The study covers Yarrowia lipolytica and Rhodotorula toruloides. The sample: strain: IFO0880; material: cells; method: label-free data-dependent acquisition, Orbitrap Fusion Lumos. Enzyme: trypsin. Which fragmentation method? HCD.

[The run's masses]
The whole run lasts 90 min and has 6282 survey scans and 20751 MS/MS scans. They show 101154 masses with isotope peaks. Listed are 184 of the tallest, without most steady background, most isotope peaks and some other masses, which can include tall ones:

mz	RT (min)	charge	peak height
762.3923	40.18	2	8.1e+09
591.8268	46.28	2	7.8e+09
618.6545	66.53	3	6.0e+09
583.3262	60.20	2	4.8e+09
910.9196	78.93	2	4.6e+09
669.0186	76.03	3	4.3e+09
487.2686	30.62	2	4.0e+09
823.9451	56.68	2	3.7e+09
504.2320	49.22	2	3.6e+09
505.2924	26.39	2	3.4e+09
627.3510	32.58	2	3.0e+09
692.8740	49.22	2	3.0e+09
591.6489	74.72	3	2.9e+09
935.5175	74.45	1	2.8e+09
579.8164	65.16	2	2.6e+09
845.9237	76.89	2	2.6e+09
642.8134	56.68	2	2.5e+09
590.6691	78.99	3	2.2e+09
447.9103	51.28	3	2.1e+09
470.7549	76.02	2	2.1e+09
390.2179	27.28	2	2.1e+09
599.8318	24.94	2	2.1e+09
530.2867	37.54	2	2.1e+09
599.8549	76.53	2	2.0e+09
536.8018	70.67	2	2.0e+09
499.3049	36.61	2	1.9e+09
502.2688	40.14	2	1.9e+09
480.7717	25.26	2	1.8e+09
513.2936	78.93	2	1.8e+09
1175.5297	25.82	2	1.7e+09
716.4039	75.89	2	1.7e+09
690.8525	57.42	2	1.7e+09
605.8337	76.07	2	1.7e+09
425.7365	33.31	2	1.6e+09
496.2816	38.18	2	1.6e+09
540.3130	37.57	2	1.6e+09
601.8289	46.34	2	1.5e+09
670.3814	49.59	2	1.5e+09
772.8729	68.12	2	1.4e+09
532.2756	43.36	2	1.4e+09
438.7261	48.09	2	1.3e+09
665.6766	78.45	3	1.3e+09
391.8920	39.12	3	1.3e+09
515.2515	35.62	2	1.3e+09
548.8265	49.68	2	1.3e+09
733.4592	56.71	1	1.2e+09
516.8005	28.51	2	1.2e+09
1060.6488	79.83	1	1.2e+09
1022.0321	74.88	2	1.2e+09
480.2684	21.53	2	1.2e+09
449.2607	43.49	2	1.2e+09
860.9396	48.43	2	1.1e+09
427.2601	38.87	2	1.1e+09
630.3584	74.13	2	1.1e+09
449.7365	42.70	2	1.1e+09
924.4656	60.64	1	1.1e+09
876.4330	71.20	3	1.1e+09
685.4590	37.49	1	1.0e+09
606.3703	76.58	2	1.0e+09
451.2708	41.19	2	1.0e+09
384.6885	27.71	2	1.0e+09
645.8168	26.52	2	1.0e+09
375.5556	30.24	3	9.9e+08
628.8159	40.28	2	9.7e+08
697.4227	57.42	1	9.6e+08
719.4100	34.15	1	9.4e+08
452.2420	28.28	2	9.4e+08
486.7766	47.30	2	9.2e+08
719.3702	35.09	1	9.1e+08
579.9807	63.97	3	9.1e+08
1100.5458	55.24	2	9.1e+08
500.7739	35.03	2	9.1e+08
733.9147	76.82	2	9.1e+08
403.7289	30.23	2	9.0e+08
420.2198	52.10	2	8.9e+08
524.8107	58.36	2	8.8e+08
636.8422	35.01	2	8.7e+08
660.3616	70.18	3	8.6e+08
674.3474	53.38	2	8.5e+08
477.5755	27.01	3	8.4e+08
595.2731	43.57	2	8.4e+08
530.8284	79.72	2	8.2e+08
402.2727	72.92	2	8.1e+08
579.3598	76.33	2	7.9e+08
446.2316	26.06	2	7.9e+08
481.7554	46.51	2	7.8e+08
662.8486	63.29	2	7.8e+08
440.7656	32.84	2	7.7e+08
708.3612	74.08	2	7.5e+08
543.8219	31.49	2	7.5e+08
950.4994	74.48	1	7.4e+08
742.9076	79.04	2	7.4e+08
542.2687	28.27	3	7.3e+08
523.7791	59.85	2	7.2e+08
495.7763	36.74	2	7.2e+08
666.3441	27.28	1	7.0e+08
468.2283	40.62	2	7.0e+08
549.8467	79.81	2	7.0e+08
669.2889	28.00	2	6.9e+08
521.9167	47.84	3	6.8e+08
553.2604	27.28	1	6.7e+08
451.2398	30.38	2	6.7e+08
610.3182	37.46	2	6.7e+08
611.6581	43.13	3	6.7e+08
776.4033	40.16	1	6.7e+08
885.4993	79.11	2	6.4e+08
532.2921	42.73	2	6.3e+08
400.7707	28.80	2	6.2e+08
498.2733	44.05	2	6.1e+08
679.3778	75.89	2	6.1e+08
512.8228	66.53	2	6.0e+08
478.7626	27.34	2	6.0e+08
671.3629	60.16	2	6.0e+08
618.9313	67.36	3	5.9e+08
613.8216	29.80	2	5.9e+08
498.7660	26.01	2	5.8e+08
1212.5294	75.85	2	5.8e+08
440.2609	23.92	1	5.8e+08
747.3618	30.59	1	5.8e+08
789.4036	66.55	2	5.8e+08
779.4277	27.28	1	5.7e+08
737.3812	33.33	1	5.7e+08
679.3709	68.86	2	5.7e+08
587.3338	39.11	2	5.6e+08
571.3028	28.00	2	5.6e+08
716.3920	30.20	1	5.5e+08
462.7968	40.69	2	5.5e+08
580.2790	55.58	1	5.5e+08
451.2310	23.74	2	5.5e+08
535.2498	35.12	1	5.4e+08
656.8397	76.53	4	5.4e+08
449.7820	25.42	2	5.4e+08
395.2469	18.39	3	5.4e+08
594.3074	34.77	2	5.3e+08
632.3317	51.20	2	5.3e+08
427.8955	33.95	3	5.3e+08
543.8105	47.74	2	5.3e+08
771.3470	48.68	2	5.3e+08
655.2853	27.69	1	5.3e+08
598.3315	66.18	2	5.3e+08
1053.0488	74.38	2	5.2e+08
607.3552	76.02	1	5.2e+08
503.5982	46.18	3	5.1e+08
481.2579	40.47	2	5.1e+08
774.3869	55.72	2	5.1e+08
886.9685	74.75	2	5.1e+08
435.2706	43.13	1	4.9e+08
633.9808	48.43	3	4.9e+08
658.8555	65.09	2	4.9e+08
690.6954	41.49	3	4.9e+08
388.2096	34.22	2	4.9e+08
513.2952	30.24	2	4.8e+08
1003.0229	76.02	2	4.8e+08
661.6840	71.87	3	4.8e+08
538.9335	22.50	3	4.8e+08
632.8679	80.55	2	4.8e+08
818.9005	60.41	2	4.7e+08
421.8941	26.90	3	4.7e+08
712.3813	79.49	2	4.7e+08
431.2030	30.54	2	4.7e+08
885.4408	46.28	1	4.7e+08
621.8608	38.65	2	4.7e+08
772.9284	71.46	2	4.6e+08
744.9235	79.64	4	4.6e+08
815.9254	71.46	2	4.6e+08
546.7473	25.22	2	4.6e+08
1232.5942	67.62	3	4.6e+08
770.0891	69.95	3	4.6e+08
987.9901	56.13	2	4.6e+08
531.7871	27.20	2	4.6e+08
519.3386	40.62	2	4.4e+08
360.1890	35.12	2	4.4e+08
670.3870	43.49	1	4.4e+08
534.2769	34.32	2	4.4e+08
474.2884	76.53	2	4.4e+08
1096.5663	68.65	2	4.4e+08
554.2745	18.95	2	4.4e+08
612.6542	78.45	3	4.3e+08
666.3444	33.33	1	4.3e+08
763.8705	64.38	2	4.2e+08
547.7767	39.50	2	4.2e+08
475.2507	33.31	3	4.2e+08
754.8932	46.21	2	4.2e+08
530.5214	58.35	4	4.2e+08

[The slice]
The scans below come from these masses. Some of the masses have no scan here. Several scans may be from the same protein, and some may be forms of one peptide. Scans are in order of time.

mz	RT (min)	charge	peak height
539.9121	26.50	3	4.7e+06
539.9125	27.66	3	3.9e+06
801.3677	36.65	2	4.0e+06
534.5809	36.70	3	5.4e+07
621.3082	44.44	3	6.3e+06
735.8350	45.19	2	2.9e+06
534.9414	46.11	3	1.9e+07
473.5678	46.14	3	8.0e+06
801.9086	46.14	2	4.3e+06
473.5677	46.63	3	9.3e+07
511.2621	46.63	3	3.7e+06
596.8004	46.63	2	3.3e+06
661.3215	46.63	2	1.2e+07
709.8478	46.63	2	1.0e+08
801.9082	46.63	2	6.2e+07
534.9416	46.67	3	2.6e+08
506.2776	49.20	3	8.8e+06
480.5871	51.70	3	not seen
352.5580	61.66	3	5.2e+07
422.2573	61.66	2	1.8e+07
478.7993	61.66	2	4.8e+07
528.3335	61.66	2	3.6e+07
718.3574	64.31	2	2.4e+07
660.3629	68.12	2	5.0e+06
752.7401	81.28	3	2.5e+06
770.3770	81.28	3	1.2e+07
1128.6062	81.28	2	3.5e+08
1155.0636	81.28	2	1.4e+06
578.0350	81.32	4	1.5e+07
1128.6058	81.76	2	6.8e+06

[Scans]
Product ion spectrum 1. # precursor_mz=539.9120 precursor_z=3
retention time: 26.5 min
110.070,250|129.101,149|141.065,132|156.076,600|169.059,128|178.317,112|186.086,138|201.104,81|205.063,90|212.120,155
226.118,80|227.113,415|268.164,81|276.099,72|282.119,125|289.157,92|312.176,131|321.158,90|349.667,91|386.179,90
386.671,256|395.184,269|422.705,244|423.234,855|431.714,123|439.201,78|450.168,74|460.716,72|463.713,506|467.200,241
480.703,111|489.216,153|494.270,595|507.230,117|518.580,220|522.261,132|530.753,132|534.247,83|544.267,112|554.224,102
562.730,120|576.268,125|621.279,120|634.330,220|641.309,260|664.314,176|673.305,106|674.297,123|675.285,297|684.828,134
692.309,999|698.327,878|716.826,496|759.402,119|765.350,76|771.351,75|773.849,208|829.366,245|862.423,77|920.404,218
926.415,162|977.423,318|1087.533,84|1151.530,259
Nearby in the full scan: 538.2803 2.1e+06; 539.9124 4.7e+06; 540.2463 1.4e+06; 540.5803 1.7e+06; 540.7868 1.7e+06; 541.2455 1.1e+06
Peaks accounted for: y1 +H (156.076); y2 +A (227.113); y4 +PV (423.234); y4++ (212.120); y5 +A (494.270); y6 +M[+15.9949] (641.309); y6++ (321.158); y7 +G (698.327); y7++ (349.667); y8 +M (829.366); y9 +P (926.415); y9++ (463.713); y12 +PGA (1151.530); y12++ (576.268); y14++ +GH (673.305); y15++ +S (716.826); y16++ +N (773.849); b2 +AN (186.086); b5 +SGH (467.200); b7 +PG (621.279); b8 +A (692.309); b9++ +P (395.184); b10 +M (920.404); b11 +G (977.423); b11++ (489.216); b12++ +M[+15.9949] (562.730); y6-CH4SO++ (289.157); y7-CH4SO (634.330); y9-CH4SO (862.423); y9-CH4SO++ (431.714); y12-CH4SO (1087.533); y12-CH4SO++ (544.267); y15-CH4SO++ (684.828); b2-NH3 (169.059); b5-NH3 (450.168); b8-H2O (674.297); b8-NH3 (675.285); b9-H2O (771.351); b9-H2O++ (386.179); b9-NH3++ (386.671); b11-NH3++ (480.703); b12-NH3++ (554.224); a5 (439.201); a8 (664.314); parent-CH4SO+++ (518.580); internal GM[+15.9949] (205.063); internal PGA (226.118); internal APV (268.164); internal GM[+15.9949]A (276.099); internal SGH (282.119); imm(H) (110.070)
Candidates, best first:
- ANSGHPGAPMGM[+15.9949]APVAH	99%
Source protein: Transketolase (AAT19DRAFT_15631, A0A2T0A7S1)

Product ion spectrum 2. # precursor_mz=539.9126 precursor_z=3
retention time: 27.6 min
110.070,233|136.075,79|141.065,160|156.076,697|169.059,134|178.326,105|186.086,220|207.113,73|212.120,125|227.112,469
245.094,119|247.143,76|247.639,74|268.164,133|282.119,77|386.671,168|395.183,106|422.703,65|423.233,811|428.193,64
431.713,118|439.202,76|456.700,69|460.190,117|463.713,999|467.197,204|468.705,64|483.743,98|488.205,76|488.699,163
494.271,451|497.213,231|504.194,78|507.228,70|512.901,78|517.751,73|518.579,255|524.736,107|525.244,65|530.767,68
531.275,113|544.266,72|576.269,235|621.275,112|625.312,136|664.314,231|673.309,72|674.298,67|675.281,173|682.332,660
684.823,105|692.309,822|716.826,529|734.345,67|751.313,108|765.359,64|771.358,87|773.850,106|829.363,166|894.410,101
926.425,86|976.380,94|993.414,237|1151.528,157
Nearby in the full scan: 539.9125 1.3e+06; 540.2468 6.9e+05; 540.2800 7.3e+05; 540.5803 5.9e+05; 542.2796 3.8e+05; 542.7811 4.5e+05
Same precursor as scan 1. A modification may sit on another residue here, which would move the fragments between the two sites. Recurring here: scan 1's y8, y9, y9++, y12, y12++, y14++, y15++ and y16++.
Peaks accounted for: y1 +H (156.076); y2 +A (227.112); y4 +PV (423.233); y4++ (212.120); y5 +A (494.271); y5++ (247.639); y6 +M (625.312); y7 +G (682.332); y8 +M[+15.9949] (829.363); y9 +P (926.425); y9++ (463.713); y12 +PGA (1151.528); y12++ (576.269); y14++ +GH (673.309); y15++ +S (716.826); y16++ +N (773.850); b2 +AN (186.086); b5 +SGH (467.197); b7 +PG (621.275); b8 +A (692.309); b9++ +P (395.183); b10++ +M[+15.9949] (468.705); b11 +G (993.414); b11++ (497.213); y9-CH4SO++ (431.713); y12-CH4SO++ (544.266); y15-CH4SO++ (684.823); b2-NH3 (169.059); b8-H2O (674.298); b8-NH3 (675.281); b9-H2O (771.358); b9-NH3++ (386.671); b10-NH3++ (460.190); b11-NH3 (976.380); b11-H2O++ (488.205); b11-NH3++ (488.699); a5 (439.202); a8 (664.314); parent-CH4SO+++ (518.579); internal PM[+15.9949] (245.094); internal APV (268.164); internal SGH (282.119); internal PM[+15.9949]GMA (504.194); imm(H) (110.070)
Candidates, best first:
- ANSGHPGAPM[+15.9949]GMAPVAH	99%
Source protein: Transketolase (AAT19DRAFT_15631, A0A2T0A7S1)

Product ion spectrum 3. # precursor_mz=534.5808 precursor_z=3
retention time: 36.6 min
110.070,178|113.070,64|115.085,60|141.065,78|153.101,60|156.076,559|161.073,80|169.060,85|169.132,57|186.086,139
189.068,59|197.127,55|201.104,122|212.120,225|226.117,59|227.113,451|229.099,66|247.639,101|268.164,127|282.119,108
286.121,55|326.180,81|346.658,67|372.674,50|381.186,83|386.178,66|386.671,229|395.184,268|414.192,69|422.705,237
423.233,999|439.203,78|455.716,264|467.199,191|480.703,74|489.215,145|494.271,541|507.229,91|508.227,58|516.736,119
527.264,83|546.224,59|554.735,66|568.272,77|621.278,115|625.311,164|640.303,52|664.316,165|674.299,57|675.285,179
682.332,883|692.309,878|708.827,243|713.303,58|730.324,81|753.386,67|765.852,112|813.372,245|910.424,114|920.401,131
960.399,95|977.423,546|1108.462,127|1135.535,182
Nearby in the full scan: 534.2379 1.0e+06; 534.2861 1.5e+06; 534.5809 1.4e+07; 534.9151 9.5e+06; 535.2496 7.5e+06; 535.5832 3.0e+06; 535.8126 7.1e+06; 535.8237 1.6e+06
Compared with scan 1, this peptide measures about 15.99 Da lighter. Recurring here: that scan's b10, b11, b11++, y1, y2, y4, y4++ and y5. Shifted by that mass, divided by the ion's charge: scan 1's b12++ to 554.735, y6 to 625.311, y7 to 682.332, y8 to 813.372, y9 to 910.424.
Peaks accounted for: y1 +H (156.076); y2 +A (227.113); y3 +V (326.180); y4 +P (423.233); y4++ (212.120); y5 +A (494.271); y5++ (247.639); y6 +M (625.311); y7 +G (682.332); y8 +M (813.372); y9 +P (910.424); y9++ (455.716); y12 +PGA (1135.535); y12++ (568.272); y15++ +SGH (708.827); y16++ +N (765.852); b2 +AN (186.086); b5 +SGH (467.199); b7 +PG (621.278); b8 +A (692.309); b8++ (346.658); b9++ +P (395.184); b10 +M (920.401); b11 +G (977.423); b11++ (489.215); b12 +M (1108.462); b12++ (554.735); b2-NH3 (169.060); b8-H2O (674.299); b8-NH3 (675.285); b9-H2O++ (386.178); b9-NH3++ (386.671); b11-NH3 (960.399); b11-NH3++ (480.703); b12-NH3++ (546.224); a5 (439.203); a8 (664.316); internal MG-CO (161.073); internal PV-CO (169.132); internal MG (189.068); internal PV (197.127); internal PM-CO (201.104); internal PGA (226.117); internal PM (229.099); internal APV (268.164); internal SGH (282.119); internal PMG (286.121); imm(H) (110.070)
Candidates, best first:
- ANSGHPGAPMGMAPVAH	99%
Source protein: Transketolase (AAT19DRAFT_15631, A0A2T0A7S1)

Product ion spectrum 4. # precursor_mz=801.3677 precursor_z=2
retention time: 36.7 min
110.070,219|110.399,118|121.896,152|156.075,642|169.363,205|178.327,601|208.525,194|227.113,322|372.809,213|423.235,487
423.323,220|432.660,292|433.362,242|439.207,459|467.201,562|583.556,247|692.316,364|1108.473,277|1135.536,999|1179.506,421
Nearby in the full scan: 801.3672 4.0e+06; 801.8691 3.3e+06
The same neutral mass as scan 3, in a different charge state and at about the same time. The peaks in common include that scan's b5, b8, b12, y1, y2, y4 and y12.
Peaks accounted for: y1 +H (156.075); y2 +A (227.113); y4 +PV (423.235); y12 (1135.536); b5 (467.201); b8 +PGA (692.316); b12 (1108.473); b13 +A (1179.506); a5 (439.207); imm(H) (110.070)
Candidates, best first:
- ANSGHPGAPMGMAPVAH	90%
Source protein: Transketolase (AAT19DRAFT_15631, A0A2T0A7S1)

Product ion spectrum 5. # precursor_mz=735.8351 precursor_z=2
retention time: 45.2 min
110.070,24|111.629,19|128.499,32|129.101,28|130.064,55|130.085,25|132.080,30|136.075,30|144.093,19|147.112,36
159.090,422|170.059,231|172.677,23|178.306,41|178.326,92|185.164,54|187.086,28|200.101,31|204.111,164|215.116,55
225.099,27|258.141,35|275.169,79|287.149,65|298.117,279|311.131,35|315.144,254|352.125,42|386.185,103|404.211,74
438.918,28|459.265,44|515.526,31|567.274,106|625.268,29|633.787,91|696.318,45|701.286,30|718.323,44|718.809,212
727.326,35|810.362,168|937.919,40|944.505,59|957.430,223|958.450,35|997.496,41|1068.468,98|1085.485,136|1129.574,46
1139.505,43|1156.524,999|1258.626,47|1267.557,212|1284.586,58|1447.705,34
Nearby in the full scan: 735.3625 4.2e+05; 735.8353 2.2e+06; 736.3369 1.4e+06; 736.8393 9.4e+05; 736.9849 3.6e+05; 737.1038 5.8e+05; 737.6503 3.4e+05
Peaks accounted for: y1 +K (147.112); y2 +Q (275.169); y3 +E (404.211); y4 +Y (567.274); y5 +E (696.318); y6 +N (810.362); y7 +F (957.430); y8 +Q (1085.485); y9 +A (1156.524); y10 +Q (1284.586); b2 +WQ (315.144); b3 +A (386.185); y1-H2O (129.101); y1-NH3 (130.085); y2-NH3 (258.141); y8-NH3 (1068.468); y9-NH3 (1139.505); y10-NH3 (1267.557); y10-H2O++ (633.787); b2-NH3 (298.117); a2 (287.149); parent-NH3++ (727.326); internal QA (200.101); imm(Y) (136.075); imm(W) (159.090)
Candidates, best first:
- WQAQFNEYEQK	99%
Source protein: Transketolase (AAT19DRAFT_15631, A0A2T0A7S1)

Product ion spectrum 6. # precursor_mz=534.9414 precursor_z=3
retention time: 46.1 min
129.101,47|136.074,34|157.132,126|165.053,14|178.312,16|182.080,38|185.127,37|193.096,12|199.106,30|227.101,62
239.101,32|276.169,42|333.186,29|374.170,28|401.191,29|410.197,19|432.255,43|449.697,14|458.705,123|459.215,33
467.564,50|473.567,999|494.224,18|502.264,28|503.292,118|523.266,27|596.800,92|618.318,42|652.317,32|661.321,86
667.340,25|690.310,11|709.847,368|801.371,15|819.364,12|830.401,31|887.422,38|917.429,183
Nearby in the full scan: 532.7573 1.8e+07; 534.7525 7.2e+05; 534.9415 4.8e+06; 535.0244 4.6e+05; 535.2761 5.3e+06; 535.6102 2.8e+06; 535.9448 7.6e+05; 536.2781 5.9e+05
Peaks accounted for: y3 +ASR (333.186); y4 +V (432.255); y5 +A (503.292); y6 +D (618.318); y9 +PSD (917.429); y9++ (459.215); y10++ +K (523.266); y11++ +F (596.800); y12++ +E (661.321); y13++ +P (709.847); y13+++ (473.567); b2 +AL (185.127); y12-H2O++ (652.317); a2 (157.132); internal PE-CO (199.106); internal PE (227.101); internal FK (276.169); internal PEF (374.170); internal PEFK (502.264)
Candidates, best first:
- ALPEFKPSDDAVASR	99%
Source protein: Transketolase (AAT19DRAFT_15631, A0A2T0A7S1)

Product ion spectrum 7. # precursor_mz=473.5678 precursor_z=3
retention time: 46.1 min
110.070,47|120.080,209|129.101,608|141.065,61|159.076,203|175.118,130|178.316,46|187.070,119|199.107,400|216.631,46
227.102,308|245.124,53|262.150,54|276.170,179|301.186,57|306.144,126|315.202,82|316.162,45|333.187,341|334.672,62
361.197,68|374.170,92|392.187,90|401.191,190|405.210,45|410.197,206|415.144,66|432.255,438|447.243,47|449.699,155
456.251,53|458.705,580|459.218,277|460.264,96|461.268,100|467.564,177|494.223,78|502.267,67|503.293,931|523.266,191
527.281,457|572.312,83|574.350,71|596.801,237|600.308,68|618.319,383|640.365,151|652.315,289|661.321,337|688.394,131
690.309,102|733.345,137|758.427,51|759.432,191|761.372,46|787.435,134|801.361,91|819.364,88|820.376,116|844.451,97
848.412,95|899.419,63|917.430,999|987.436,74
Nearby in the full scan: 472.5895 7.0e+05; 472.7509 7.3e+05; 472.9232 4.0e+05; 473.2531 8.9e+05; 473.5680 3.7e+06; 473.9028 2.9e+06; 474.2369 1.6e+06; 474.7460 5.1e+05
Compared with scan 6, the neutral mass is about 184.12 Da lighter. Recurring here: scan 6's y4, y5, y6, y9, y9++, y10++, y11++ and y12++.
Peaks accounted for: y1 +R (175.118); y2 +S (262.150); y3 +A (333.187); y4 +V (432.255); y4++ (216.631); y5 +A (503.293); y6 +D (618.319); y7 +D (733.345); y8 +S (820.376); y9 +P (917.430); y9++ (459.218); y10++ +K (523.266); y11++ +F (596.801); y12++ +E (661.321); b2 +PE (227.102); b3 +F (374.170); b4 +K (502.267); b7++ +PSD (401.191); b8++ +D (458.705); b9 +A (987.436); b9++ (494.223); y2-NH3 (245.124); y3-NH3 (316.162); y6-H2O (600.308); y9-H2O (899.419); y12-H2O++ (652.315); b6-H2O++ (334.672); b7-H2O++ (392.187); b8-H2O++ (449.699); a2 (199.107); parent-H2O+++ (467.564); internal AS-H2O (141.065); internal AS (159.076); internal DA (187.070); internal FK (276.170); internal EFK (405.210); internal PSDD (415.144); imm(F) (120.080)
Candidates, best first:
- PEFKPSDDAVASR	99%
Source protein: Transketolase (AAT19DRAFT_15631, A0A2T0A7S1)

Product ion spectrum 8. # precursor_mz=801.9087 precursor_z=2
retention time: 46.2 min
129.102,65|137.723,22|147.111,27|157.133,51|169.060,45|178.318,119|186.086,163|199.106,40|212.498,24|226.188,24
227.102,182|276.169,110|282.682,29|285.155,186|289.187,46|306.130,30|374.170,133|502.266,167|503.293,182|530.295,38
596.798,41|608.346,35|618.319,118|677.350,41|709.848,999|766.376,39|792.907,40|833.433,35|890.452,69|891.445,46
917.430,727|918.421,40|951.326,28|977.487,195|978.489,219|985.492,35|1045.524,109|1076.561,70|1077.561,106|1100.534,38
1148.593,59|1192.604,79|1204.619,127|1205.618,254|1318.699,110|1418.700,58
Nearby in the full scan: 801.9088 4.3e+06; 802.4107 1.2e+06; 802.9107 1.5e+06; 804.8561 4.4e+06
Same neutral mass as scan 6, in a different charge state and at about the same time. The peaks in common include scan 6's y5, y6, y9, y11++ and y13++.
Peaks accounted for: y5 (503.293); y6 +D (618.319); y9 +PSD (917.430); y10 +K (1045.524); y11 +F (1192.604); y11++ (596.798); y13 +PE (1418.700); y13++ (709.848); y14++ +L (766.376); b9 (985.492); b10 +D (1100.534); a2 (157.133); parent-H2O++ (792.907); internal PE-CO (199.106); internal PE (227.102); internal FK (276.169); internal PEF (374.170); internal PEFK (502.266)
Candidates, best first:
- ALPEFKPSDDAVASR	99%
Source protein: Transketolase (AAT19DRAFT_15631, A0A2T0A7S1)

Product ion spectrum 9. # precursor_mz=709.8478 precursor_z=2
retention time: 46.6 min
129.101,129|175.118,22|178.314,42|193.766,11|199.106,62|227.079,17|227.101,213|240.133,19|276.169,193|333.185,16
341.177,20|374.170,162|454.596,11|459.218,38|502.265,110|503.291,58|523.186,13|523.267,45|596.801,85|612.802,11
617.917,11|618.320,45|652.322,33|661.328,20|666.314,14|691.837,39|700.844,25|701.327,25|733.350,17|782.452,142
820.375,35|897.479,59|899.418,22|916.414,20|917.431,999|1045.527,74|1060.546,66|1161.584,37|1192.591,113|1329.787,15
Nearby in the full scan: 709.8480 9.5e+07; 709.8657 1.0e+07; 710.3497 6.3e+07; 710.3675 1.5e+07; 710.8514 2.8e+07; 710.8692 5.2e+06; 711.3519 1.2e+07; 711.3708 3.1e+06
The same neutral mass as scan 7, at another charge and at about the same time. Shared peaks include scan 7's y6, y7, y8, y9, y9++, y10++, y11++ and y12++.
Peaks accounted for: y1 +R (175.118); y3 +AS (333.185); y5 +AV (503.291); y6 +D (618.320); y7 +D (733.350); y8 +S (820.375); y9 +P (917.431); y9++ (459.218); y10 +K (1045.527); y10++ (523.267); y11 +F (1192.591); y11++ (596.801); y12++ +E (661.328); b2 +PE (227.101); b3 +F (374.170); b4 +K (502.265); b8 (916.414); y9-H2O (899.418); y12-H2O++ (652.322); a2 (199.106); parent-H2O++ (700.844); parent-NH3++ (701.327); internal FK (276.169)
Candidates, best first:
- PEFKPSDDAVASR	99%
Source protein: Transketolase (AAT19DRAFT_15631, A0A2T0A7S1)

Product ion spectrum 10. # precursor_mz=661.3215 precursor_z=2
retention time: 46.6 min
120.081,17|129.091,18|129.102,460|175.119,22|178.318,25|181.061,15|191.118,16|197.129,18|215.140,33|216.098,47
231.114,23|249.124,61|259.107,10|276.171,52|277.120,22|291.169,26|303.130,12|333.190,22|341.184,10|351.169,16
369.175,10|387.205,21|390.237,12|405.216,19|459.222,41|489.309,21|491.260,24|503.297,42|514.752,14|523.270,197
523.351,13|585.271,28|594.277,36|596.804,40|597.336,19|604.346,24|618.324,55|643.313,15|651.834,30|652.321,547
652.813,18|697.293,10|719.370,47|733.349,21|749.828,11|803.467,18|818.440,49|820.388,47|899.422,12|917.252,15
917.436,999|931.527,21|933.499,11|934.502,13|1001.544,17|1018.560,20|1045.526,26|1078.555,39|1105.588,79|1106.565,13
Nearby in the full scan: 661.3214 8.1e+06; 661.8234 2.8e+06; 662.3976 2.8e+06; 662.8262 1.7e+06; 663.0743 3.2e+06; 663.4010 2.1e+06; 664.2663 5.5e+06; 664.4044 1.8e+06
Compared with scan 9, the neutral mass is about 97.05 Da lighter. The two peak together, so the shorter may have broken off the longer in the ion source. Shared peaks include that scan's y6, y7, y8, y9, y9++, y10, y10++ and y11++. Moved by the same mass: that scan's b3 to 277.120 (b2 here), b4 to 405.216 (b3 here).
Peaks accounted for: y1 +R (175.119); y3 +AS (333.190); y5 +AV (503.297); y6 +D (618.324); y7 +D (733.349); y8 +S (820.388); y9 +P (917.436); y9++ (459.222); y10 +K (1045.526); y10++ (523.270); y11++ +F (596.804); b2 +EF (277.120); b3 +K (405.216); y9-H2O (899.422); y10-NH3++ (514.752); b2-H2O (259.107); b3-H2O (387.205); a2 (249.124); parent-H2O++ (652.321); parent-NH3++ (652.813); internal FK (276.171); imm(F) (120.081)
Candidates, best first:
- EFKPSDDAVASR	99%
Source protein: Transketolase (AAT19DRAFT_15631, A0A2T0A7S1)

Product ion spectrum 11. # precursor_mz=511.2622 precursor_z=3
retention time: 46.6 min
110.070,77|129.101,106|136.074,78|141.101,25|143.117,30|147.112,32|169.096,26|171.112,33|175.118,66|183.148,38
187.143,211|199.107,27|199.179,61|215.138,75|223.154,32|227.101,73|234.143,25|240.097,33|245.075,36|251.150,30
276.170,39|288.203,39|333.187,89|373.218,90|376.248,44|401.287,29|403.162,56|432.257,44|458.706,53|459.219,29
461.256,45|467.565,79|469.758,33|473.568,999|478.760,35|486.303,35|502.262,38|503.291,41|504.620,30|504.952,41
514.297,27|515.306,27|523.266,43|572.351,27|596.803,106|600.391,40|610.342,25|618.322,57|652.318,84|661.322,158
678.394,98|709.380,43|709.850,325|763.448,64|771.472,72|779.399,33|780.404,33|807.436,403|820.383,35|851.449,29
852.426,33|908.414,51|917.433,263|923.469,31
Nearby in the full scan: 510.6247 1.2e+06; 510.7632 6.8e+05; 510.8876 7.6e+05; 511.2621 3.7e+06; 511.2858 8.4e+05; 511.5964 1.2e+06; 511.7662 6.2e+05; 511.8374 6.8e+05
Compared with scan 6, this peptide measures about 71.04 Da lighter. Recurring here: that scan's y6, y9, y9++, y10++, y11++, y12++, y13++ and y13+++.
Peaks accounted for: y1 +R (175.118); y3 +AS (333.187); y4 +V (432.257); y5 +A (503.291); y6 +D (618.322); y8 +SD (820.383); y9 +P (917.433); y9++ (459.219); y10++ +K (523.266); y11++ +F (596.803); y12++ +E (661.322); y13++ +P (709.850); y13+++ (473.568); y12-H2O++ (652.318); a2 (183.148); internal PEFK (502.262)
Candidates, best first:
- LPEFKPSDDAVASR	99%
Source protein: Transketolase (AAT19DRAFT_15631, A0A2T0A7S1)

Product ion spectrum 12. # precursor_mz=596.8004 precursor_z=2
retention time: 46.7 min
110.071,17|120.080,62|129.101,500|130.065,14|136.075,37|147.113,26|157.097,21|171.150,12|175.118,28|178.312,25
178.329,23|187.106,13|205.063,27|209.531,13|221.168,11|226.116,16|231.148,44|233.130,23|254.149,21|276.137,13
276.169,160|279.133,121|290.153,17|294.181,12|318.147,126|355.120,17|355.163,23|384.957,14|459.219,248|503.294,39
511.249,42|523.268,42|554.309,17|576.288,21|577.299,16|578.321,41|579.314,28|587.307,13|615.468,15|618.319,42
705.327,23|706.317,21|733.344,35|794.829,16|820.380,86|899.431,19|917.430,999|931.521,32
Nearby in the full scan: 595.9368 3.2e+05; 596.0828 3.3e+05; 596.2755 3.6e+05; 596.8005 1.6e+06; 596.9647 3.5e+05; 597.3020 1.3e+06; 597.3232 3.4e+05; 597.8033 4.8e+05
Against scan 10, the neutral mass is about 129.04 Da lighter. The two peak together, so the shorter may have broken off the longer in the ion source. Shared peaks include scan 10's y1, y5, y6, y7, y8, y9, y9++ and y10++. Moved by the same mass: scan 10's b3 to 276.169 (b2 here).
Peaks accounted for: y1 +R (175.118); y5 (503.294); y6 +D (618.319); y7 +D (733.344); y8 +S (820.380); y9 +P (917.430); y9++ (459.219); y10++ +K (523.268); b2 +FK (276.169); y9-H2O (899.431); imm(F) (120.080)
Candidates, best first:
- FKPSDDAVASR	99%
Source protein: Transketolase (AAT19DRAFT_15631, A0A2T0A7S1)

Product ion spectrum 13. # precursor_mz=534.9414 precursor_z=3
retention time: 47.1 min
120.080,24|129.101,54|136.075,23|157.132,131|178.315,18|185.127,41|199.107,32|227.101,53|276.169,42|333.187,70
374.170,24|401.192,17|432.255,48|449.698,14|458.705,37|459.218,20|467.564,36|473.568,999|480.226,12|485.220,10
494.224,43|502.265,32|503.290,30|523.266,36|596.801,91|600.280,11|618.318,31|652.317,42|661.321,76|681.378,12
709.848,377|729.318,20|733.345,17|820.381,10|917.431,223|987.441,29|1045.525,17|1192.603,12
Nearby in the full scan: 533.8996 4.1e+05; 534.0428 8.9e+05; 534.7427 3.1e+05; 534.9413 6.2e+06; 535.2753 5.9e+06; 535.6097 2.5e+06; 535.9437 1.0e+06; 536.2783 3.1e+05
Same precursor as scan 6. Recurring here: that scan's y6, y9, y9++, y10++, y11++, y12++, y13++ and y13+++.
Peaks accounted for: y3 +ASR (333.187); y4 +V (432.255); y5 +A (503.290); y6 +D (618.318); y7 +D (733.345); y8 +S (820.381); y9 +P (917.431); y9++ (459.218); y10 +K (1045.525); y10++ (523.266); y11 +F (1192.603); y11++ (596.801); y12++ +E (661.321); y13++ +P (709.848); y13+++ (473.568); b2 +AL (185.127); y12-H2O++ (652.317); a2 (157.132); internal PE-CO (199.107); internal PE (227.101); internal FK (276.169); internal PEF (374.170); internal PEFK (502.265); imm(F) (120.080)
Candidates, best first:
- ALPEFKPSDDAVASR	99%
Source protein: Transketolase (AAT19DRAFT_15631, A0A2T0A7S1)

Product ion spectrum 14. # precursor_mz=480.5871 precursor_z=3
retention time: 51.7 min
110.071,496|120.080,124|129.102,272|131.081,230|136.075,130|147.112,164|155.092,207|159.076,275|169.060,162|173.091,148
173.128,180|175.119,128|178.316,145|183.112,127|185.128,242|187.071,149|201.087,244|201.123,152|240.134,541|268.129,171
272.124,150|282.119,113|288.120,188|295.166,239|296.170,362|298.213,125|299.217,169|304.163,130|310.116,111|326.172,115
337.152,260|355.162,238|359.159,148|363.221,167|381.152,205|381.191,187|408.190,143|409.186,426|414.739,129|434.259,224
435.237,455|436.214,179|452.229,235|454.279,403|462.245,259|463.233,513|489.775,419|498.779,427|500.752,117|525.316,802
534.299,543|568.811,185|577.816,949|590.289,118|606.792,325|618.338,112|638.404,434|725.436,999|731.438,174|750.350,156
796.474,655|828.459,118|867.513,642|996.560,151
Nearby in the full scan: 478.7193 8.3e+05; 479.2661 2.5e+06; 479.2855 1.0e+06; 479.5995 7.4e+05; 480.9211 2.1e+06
Peaks accounted for: y1 +K (147.112); y4 +GHL (454.279); y5 +A (525.316); y6 +L (638.404); y7 +S (725.436); y7++ (363.221); y8 +A (796.474); y9 +A (867.513); y9++ (434.259); y10 +E (996.560); y10++ (498.779); y11++ +A (534.299); y12++ +S (577.816); b2 +EG (187.071); y1-H2O (129.102); y10-H2O++ (489.775); y12-H2O++ (568.811); y13-H2O++ (618.338); b2-H2O (169.060); b3-H2O (268.129); b4-H2O (355.162); a2 (159.076); internal AE-CO (173.091); internal SL-CO (173.128); internal SL-H2O (183.112); internal LA (185.128); internal AE (201.087); internal SL (201.123); internal AEA (272.124); internal SAE (288.120); internal SAEA (359.159); imm(H) (110.071)
Candidates, best first:
- EGVSAEAASLAGHLK	99%
Source protein: Transketolase (AAT19DRAFT_15631, A0A2T0A7S1)

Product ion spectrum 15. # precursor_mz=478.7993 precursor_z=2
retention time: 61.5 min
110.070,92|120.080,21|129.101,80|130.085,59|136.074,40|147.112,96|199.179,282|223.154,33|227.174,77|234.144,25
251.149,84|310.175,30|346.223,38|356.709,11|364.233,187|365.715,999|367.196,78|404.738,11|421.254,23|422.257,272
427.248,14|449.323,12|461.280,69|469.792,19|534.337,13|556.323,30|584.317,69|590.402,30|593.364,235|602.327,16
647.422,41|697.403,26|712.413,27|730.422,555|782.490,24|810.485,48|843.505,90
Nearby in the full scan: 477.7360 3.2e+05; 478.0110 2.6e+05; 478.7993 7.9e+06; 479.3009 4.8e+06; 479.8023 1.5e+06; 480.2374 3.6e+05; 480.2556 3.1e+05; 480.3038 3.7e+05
Peaks accounted for: y1 +K (147.112); y2 +Y (310.175); y3 +G (367.196); y5 +LL (593.364); y6 +H (730.422); y6++ (365.715); y7 +L (843.505); y7++ (422.257); b2 +LL (227.174); b3 +H (364.233); b5 +LL (590.402); b6 +G (647.422); b7 +Y (810.485); y1-H2O (129.101); y1-NH3 (130.085); b3-H2O (346.223); a2 (199.179); a7 (782.490); parent-H2O++ (469.792); internal LH-CO (223.154); internal LH (251.149); internal HLLG (421.254); imm(H) (110.070); imm(Y) (136.074)
Candidates, best first:
- LLHLLGYK	99%
Source protein: Transketolase (AAT19DRAFT_15631, A0A2T0A7S1)

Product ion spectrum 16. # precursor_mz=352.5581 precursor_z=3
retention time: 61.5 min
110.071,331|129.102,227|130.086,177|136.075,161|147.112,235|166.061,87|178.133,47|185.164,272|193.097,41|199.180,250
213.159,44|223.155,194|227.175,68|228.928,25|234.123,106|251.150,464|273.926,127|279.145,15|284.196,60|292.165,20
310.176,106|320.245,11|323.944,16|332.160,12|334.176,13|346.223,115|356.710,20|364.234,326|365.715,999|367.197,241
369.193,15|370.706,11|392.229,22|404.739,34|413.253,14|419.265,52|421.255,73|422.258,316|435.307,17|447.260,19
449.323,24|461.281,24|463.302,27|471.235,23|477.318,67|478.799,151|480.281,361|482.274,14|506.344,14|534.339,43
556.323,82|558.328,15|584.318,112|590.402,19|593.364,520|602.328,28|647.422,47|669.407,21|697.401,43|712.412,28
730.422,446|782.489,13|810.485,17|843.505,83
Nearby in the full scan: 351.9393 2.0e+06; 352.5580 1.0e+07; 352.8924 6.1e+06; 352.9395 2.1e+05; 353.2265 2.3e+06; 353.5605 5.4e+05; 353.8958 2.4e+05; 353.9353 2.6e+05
Compared with scan 15, this peptide measures about 99.07 Da heavier. The two peak together, so the shorter may have broken off the longer in the ion source. Recurring here: that scan's y1, y2, y3, y5, y6, y6++, y7 and y7++. Moved by the same mass: that scan's b3 to 463.302 (b4 here).
Peaks accounted for: y1 +K (147.112); y2 +Y (310.176); y3 +G (367.197); y4 +L (480.281); y5 +L (593.364); y6 +H (730.422); y6++ (365.715); y7 +L (843.505); y7++ (422.258); y8++ +L (478.799); b2 +VL (213.159); b4 +LH (463.302); y1-H2O (129.102); y1-NH3 (130.086); y2-H2O (292.165); a2 (185.164); a4 (435.307); internal LL-CO (199.180); internal LH-CO (223.155); internal LL (227.175); internal LH (251.150); internal LLG (284.196); internal LGY (334.176); internal LLH (364.234); internal HLLG (421.255); internal LLGY (447.260); internal LLHL (477.318); imm(H) (110.071); imm(Y) (136.075)
Candidates, best first:
- VLLHLLGYK	99%
Source protein: Transketolase (AAT19DRAFT_15631, A0A2T0A7S1)

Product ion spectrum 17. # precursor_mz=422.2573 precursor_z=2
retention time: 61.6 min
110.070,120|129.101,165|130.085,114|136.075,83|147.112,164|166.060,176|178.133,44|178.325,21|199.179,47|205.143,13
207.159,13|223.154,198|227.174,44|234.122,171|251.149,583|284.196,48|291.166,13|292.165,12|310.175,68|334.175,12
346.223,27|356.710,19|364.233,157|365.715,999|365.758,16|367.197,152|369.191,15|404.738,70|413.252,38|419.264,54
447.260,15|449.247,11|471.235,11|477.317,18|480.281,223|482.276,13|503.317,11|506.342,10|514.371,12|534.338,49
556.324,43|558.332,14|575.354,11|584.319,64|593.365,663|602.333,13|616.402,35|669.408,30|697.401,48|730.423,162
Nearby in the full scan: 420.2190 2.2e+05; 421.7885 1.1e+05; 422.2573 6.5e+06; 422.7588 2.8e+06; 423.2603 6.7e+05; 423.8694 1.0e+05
Against scan 15, the neutral mass is about 113.08 Da lighter. The two peak together, so the shorter may have broken off the longer in the ion source. The peaks in common include that scan's y1, y2, y3, y5, y6 and y6++. Moved by the same mass: scan 15's b3 to 251.149 (b2 here), b5 to 477.317 (b4 here), b6 to 534.338 (b5 here), b7 to 697.401 (b6 here).
Peaks accounted for: y1 +K (147.112); y2 +Y (310.175); y3 +G (367.197); y4 +L (480.281); y5 +L (593.365); y6 +H (730.423); y6++ (365.715); b2 +LH (251.149); b3 +L (364.233); b4 +L (477.317); b5 +G (534.338); b6 +Y (697.401); y1-H2O (129.101); y1-NH3 (130.085); y2-H2O (292.165); b3-H2O (346.223); a2 (223.154); a5 (506.342); a6 (669.408); parent-H2O++ (413.252); internal LL-CO (199.179); internal LL (227.174); internal LLG (284.196); internal LGY (334.175); internal LLGY (447.260); imm(H) (110.070); imm(Y) (136.075)
Candidates, best first:
- LHLLGYK	99%
Source protein: Transketolase (AAT19DRAFT_15631, A0A2T0A7S1)

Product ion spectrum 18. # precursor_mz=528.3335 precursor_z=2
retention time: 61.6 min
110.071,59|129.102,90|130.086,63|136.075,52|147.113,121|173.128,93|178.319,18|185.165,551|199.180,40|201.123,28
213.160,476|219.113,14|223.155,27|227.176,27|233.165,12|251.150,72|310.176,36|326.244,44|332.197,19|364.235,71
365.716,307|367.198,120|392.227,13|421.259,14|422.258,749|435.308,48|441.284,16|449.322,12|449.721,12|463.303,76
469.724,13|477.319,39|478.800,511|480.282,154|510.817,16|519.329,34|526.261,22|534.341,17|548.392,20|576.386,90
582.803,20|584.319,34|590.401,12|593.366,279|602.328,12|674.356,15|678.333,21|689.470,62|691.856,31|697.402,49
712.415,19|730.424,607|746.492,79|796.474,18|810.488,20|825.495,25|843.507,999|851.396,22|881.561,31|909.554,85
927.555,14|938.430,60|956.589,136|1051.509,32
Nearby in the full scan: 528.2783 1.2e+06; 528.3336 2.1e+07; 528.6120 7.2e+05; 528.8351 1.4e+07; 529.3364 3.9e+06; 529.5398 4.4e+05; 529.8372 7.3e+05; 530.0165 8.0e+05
Same neutral mass as scan 16, at another charge and at about the same time. Shared peaks include that scan's y3, y4, y5, y6, y6++, y7, y7++ and y8++.
Peaks accounted for: y1 +K (147.113); y2 +Y (310.176); y3 +G (367.198); y4 +L (480.282); y5 +L (593.366); y6 +H (730.424); y6++ (365.716); y7 +L (843.507); y7++ (422.258); y8 +L (956.589); y8++ (478.800); b2 +VL (213.160); b3 +L (326.244); b4 +H (463.303); b5 +L (576.386); b6 +L (689.470); b7 +G (746.492); b8 +Y (909.554); y1-H2O (129.102); y1-NH3 (130.086); a2 (185.165); a4 (435.308); a5 (548.392); a8 (881.561); parent-H2O++ (519.329); internal LL-CO (199.180); internal LH-CO (223.155); internal LL (227.176); internal LH (251.150); internal LLH (364.235); internal HLLG (421.259); internal LLHL (477.319); imm(H) (110.071); imm(Y) (136.075)
Candidates, best first:
- VLLHLLGYK	99%
Source protein: Transketolase (AAT19DRAFT_15631, A0A2T0A7S1)

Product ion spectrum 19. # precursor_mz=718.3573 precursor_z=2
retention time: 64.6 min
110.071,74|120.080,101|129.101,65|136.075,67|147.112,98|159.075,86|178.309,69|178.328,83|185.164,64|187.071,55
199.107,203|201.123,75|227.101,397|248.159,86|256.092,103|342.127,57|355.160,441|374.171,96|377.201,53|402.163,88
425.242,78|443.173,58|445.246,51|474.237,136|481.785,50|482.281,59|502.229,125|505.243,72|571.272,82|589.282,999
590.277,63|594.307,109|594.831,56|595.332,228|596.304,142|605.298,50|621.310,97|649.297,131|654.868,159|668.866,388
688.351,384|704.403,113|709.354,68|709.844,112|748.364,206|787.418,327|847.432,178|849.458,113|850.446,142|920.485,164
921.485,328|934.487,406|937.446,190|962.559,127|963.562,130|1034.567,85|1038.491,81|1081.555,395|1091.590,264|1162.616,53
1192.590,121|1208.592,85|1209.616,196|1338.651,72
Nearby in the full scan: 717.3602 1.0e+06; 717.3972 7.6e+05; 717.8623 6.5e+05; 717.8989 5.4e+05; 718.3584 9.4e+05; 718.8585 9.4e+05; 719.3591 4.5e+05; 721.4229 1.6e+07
Peaks accounted for: y1 +K (147.112); y2 +T (248.159); y3 +E (377.201); y5 +PD (589.282); y6 +V (688.351); y7 +V (787.418); y8 +F (934.487); y9 +F (1081.555); y10 +Q (1209.616); y11 +E (1338.651); b2 +PE (227.101); b3 +Q (355.160); b4 +F (502.229); b5 +F (649.297); b6 +V (748.364); b7 +V (847.432); y1-H2O (129.101); y5-H2O (571.272); y10-NH3 (1192.590); y10-H2O++ (596.304); a2 (199.107); a4 (474.237); parent-H2O++ (709.354); parent-NH3++ (709.844); internal PDE (342.127); internal PDET (443.173); imm(F) (120.080)
Candidates, best first:
- PEQFFVVPDETK	99%
Source protein: Transketolase (AAT19DRAFT_15631, A0A2T0A7S1)

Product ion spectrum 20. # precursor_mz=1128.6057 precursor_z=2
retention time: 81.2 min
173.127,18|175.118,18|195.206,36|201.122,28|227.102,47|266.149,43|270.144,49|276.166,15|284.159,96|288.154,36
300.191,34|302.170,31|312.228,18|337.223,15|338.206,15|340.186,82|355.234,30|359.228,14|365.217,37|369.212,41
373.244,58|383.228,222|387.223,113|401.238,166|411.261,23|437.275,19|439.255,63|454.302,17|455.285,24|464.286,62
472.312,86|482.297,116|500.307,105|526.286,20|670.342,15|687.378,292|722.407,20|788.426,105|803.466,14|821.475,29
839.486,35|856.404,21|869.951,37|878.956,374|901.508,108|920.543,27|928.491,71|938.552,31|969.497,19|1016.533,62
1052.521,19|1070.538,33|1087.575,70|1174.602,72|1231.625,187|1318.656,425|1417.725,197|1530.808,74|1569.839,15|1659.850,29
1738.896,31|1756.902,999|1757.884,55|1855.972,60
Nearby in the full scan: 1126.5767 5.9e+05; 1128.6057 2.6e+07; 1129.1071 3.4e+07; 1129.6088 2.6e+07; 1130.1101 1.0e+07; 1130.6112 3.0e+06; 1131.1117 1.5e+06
Peaks accounted for: y1 +R (175.118); y2 +T (276.166); y6 (687.378); y7 +T (788.426); y8 +L (901.508); y9 +D (1016.533); y10 +A (1087.575); y11 +S (1174.602); y12 +G (1231.625); y13 +S (1318.656); y14 +V (1417.725); y15 +L (1530.808); y16 +E (1659.850); y17 +P (1756.902); y17++ (878.956); y18 +V (1855.972); y18++ (928.491); b2 +LS (201.122); b3 +T (302.170); b4 +V (401.238); b5 +V (500.307); b8 +PEL (839.486); b9 +V (938.552); b16 (1569.839); y10-NH3 (1070.538); y17-H2O (1738.896); y17-H2O++ (869.951); b3-H2O (284.159); b4-H2O (383.228); b5-H2O (482.297); b8-H2O (821.475); b9-H2O (920.543); a2 (173.127); a4 (373.244); a5 (472.312); internal PE (227.102); internal STV-H2O (270.144); internal STV (288.154); internal TVV (300.191); internal PEL (340.186); internal STVV (387.223); internal VPEL (439.255); internal PELVS (526.286)
Candidates, best first:
- LSTVVPELVSGSADLTPSNLTR	99%
Source protein: Transketolase (AAT19DRAFT_15631, A0A2T0A7S1)

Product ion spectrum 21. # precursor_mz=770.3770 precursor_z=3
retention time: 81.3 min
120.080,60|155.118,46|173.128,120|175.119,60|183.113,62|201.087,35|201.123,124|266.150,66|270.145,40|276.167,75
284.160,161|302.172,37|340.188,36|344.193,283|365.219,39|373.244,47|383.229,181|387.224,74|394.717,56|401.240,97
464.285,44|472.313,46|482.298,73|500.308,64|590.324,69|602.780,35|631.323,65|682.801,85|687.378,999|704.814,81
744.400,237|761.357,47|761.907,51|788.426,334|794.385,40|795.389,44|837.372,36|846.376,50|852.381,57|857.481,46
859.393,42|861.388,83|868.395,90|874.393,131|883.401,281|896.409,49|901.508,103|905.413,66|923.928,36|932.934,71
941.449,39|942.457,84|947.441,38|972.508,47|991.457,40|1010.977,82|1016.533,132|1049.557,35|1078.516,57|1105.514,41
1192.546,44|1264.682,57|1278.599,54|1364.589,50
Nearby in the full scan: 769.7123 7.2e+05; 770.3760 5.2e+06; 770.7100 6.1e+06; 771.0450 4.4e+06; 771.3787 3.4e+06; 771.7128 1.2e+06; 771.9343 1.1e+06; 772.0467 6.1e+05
Compared with scan 20, this peptide measures about 52.91 Da heavier. The peaks in common include scan 20's b4, b5, y1, y2, y6, y7, y8 and y9. Moved by the same mass, divided by the ion's charge: that scan's y17++ to 905.413.
Peaks accounted for: y1 +R (175.119); y2 +T (276.167); y5 +SNL (590.324); y6 +P (687.378); y6++ (344.193); y7 +T (788.426); y7++ (394.717); y8 +L (901.508); y9 +D (1016.533); y17++ (905.413); b2 +LS (201.123); b3 +T (302.172); b4 +V (401.240); b5 +V (500.308); y17-H2O++ (896.409); b2-H2O (183.113); b3-H2O (284.160); b4-H2O (383.229); b5-H2O (482.298); b8-H2O (874.393); a2 (173.128); a4 (373.244); a5 (472.313); internal STVV (387.224)
Candidates, best first:
- LSTVVPELVSGSADLTPSNLTR and an iron(III) ion in place of three protons (+52.911 Da), position not fixed by the fragments	90%
Source protein: Transketolase (AAT19DRAFT_15631, A0A2T0A7S1)

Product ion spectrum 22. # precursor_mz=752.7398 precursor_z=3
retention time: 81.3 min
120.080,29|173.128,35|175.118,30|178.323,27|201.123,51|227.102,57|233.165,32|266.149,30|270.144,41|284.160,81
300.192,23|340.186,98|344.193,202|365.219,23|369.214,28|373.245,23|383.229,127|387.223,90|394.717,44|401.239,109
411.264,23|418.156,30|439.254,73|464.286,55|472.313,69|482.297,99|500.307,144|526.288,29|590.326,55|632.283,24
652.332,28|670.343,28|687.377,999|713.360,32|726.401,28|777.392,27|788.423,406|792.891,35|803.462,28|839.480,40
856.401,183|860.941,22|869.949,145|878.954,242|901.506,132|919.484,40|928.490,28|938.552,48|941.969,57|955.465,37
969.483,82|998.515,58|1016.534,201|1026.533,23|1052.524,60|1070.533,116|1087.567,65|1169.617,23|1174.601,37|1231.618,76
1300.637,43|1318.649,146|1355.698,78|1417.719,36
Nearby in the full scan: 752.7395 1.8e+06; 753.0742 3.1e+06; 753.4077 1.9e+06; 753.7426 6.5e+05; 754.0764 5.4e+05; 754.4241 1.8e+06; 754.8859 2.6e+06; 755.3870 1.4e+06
Same neutral mass as scan 20, at another charge and at about the same time. Shared peaks include scan 20's y9, y10, y11, y12, y13, y14, y17++ and y18++.
Peaks accounted for: y1 +R (175.118); y5 (590.326); y6 +P (687.377); y6++ (344.193); y7 +T (788.423); y7++ (394.717); y8 +L (901.506); y9 +D (1016.534); y10 +A (1087.567); y11 +S (1174.601); y12 +G (1231.618); y13 +S (1318.649); y14 +V (1417.719); y17++ +PEL (878.954); y18++ +V (928.490); b2 +LS (201.123); b4 +TV (401.239); b5 +V (500.307); b7 +PE (726.401); b8 +L (839.480); b9 +V (938.552); b14 (1355.698); y6-NH3 (670.343); y9-H2O (998.515); y10-NH3 (1070.533); y13-H2O (1300.637); y17-H2O++ (869.949); y18-H2O++ (919.484); b3-H2O (284.160); b4-H2O (383.229); b5-H2O (482.297); a2 (173.128); a4 (373.245); a5 (472.313); internal PE (227.102); internal TVV (300.192); internal PEL (340.186); internal STVV (387.223); internal VPEL (439.254); internal PELVS (526.288)
Candidates, best first:
- LSTVVPELVSGSADLTPSNLTR	99%
Source protein: Transketolase (AAT19DRAFT_15631, A0A2T0A7S1)

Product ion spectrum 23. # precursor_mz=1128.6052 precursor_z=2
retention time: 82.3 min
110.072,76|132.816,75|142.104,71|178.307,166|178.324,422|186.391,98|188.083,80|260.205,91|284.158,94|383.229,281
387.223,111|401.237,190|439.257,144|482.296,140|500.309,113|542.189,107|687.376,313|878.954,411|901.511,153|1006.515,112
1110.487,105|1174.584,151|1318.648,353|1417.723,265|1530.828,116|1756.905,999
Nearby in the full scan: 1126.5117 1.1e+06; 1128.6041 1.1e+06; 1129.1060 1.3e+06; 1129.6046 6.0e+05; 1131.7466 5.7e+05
The same precursor as scan 20. Shared peaks include scan 20's y6, y8, y11, y13, y14, y15, y17 and y17++.
Peaks accounted for: y6 (687.376); y8 +LT (901.511); y11 +SAD (1174.584); y13 +SG (1318.648); y14 +V (1417.723); y15 +L (1530.828); y17 +PE (1756.905); y17++ (878.954); b4 (401.237); b5 +V (500.309); b3-H2O (284.158); b4-H2O (383.229); b5-H2O (482.296); internal STVV (387.223); internal VPEL (439.257)
Candidates, best first:
- LSTVVPELVSGSADLTPSNLTR	90%
Source protein: Transketolase (AAT19DRAFT_15631, A0A2T0A7S1)

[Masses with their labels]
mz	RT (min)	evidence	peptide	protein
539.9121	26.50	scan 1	ANSGHPGAPMGM[+15.9949]APVAH	Transketolase (A0A2T0A7S1)
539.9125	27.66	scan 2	ANSGHPGAPM[+15.9949]GMAPVAH	Transketolase (A0A2T0A7S1)
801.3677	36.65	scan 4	ANSGHPGAPMGMAPVAH	Transketolase (A0A2T0A7S1)
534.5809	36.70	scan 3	ANSGHPGAPMGMAPVAH	Transketolase (A0A2T0A7S1)
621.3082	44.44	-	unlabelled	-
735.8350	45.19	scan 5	WQAQFNEYEQK	Transketolase (A0A2T0A7S1)
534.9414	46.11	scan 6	ALPEFKPSDDAVASR	Transketolase (A0A2T0A7S1)
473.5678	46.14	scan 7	PEFKPSDDAVASR	Transketolase (A0A2T0A7S1)
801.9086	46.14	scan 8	ALPEFKPSDDAVASR	Transketolase (A0A2T0A7S1)
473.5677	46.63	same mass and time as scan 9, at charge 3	PEFKPSDDAVASR	Transketolase (A0A2T0A7S1)
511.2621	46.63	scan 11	LPEFKPSDDAVASR	Transketolase (A0A2T0A7S1)
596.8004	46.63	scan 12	FKPSDDAVASR	Transketolase (A0A2T0A7S1)
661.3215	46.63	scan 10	EFKPSDDAVASR	Transketolase (A0A2T0A7S1)
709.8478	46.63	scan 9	PEFKPSDDAVASR	Transketolase (A0A2T0A7S1)
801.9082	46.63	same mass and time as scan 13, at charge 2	ALPEFKPSDDAVASR	Transketolase (A0A2T0A7S1)
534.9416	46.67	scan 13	ALPEFKPSDDAVASR	Transketolase (A0A2T0A7S1)
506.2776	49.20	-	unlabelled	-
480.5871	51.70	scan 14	EGVSAEAASLAGHLK	Transketolase (A0A2T0A7S1)
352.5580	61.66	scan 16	VLLHLLGYK	Transketolase (A0A2T0A7S1)
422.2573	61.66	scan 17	LHLLGYK	Transketolase (A0A2T0A7S1)
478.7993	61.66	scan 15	LLHLLGYK	Transketolase (A0A2T0A7S1)
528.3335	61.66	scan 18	VLLHLLGYK	Transketolase (A0A2T0A7S1)
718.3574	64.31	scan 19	PEQFFVVPDETK	Transketolase (A0A2T0A7S1)
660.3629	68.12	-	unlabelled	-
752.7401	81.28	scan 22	LSTVVPELVSGSADLTPSNLTR	Transketolase (A0A2T0A7S1)
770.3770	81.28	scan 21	LSTVVPELVSGSADLTPSNLTR plus an iron(III) ion in place of three protons (+52.911 Da), site not determined	Transketolase (A0A2T0A7S1)
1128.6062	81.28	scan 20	LSTVVPELVSGSADLTPSNLTR	Transketolase (A0A2T0A7S1)
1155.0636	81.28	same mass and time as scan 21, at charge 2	LSTVVPELVSGSADLTPSNLTR + an iron(III) ion in place of three protons (+52.911 Da) (site open)	Transketolase (A0A2T0A7S1)
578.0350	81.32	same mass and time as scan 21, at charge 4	LSTVVPELVSGSADLTPSNLTR, carrying an iron(III) ion in place of three protons (+52.911 Da) at an undetermined site	Transketolase (A0A2T0A7S1)
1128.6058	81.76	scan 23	LSTVVPELVSGSADLTPSNLTR	Transketolase (A0A2T0A7S1)

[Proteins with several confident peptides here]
- Scans 1, 2, 3, 4, 5, 6, 7, 8, 9, 10, 11, 12, 13, 14, 15, 16, 17, 18, 19, 20, 21, 22 and 23: 13 peptides of Transketolase (AAT19DRAFT_15631, A0A2T0A7S1). These scans cover residues 27-43, 78-86, 165-179, 286-297, 314-324, 347-361 and 371-392 of its 687 residues.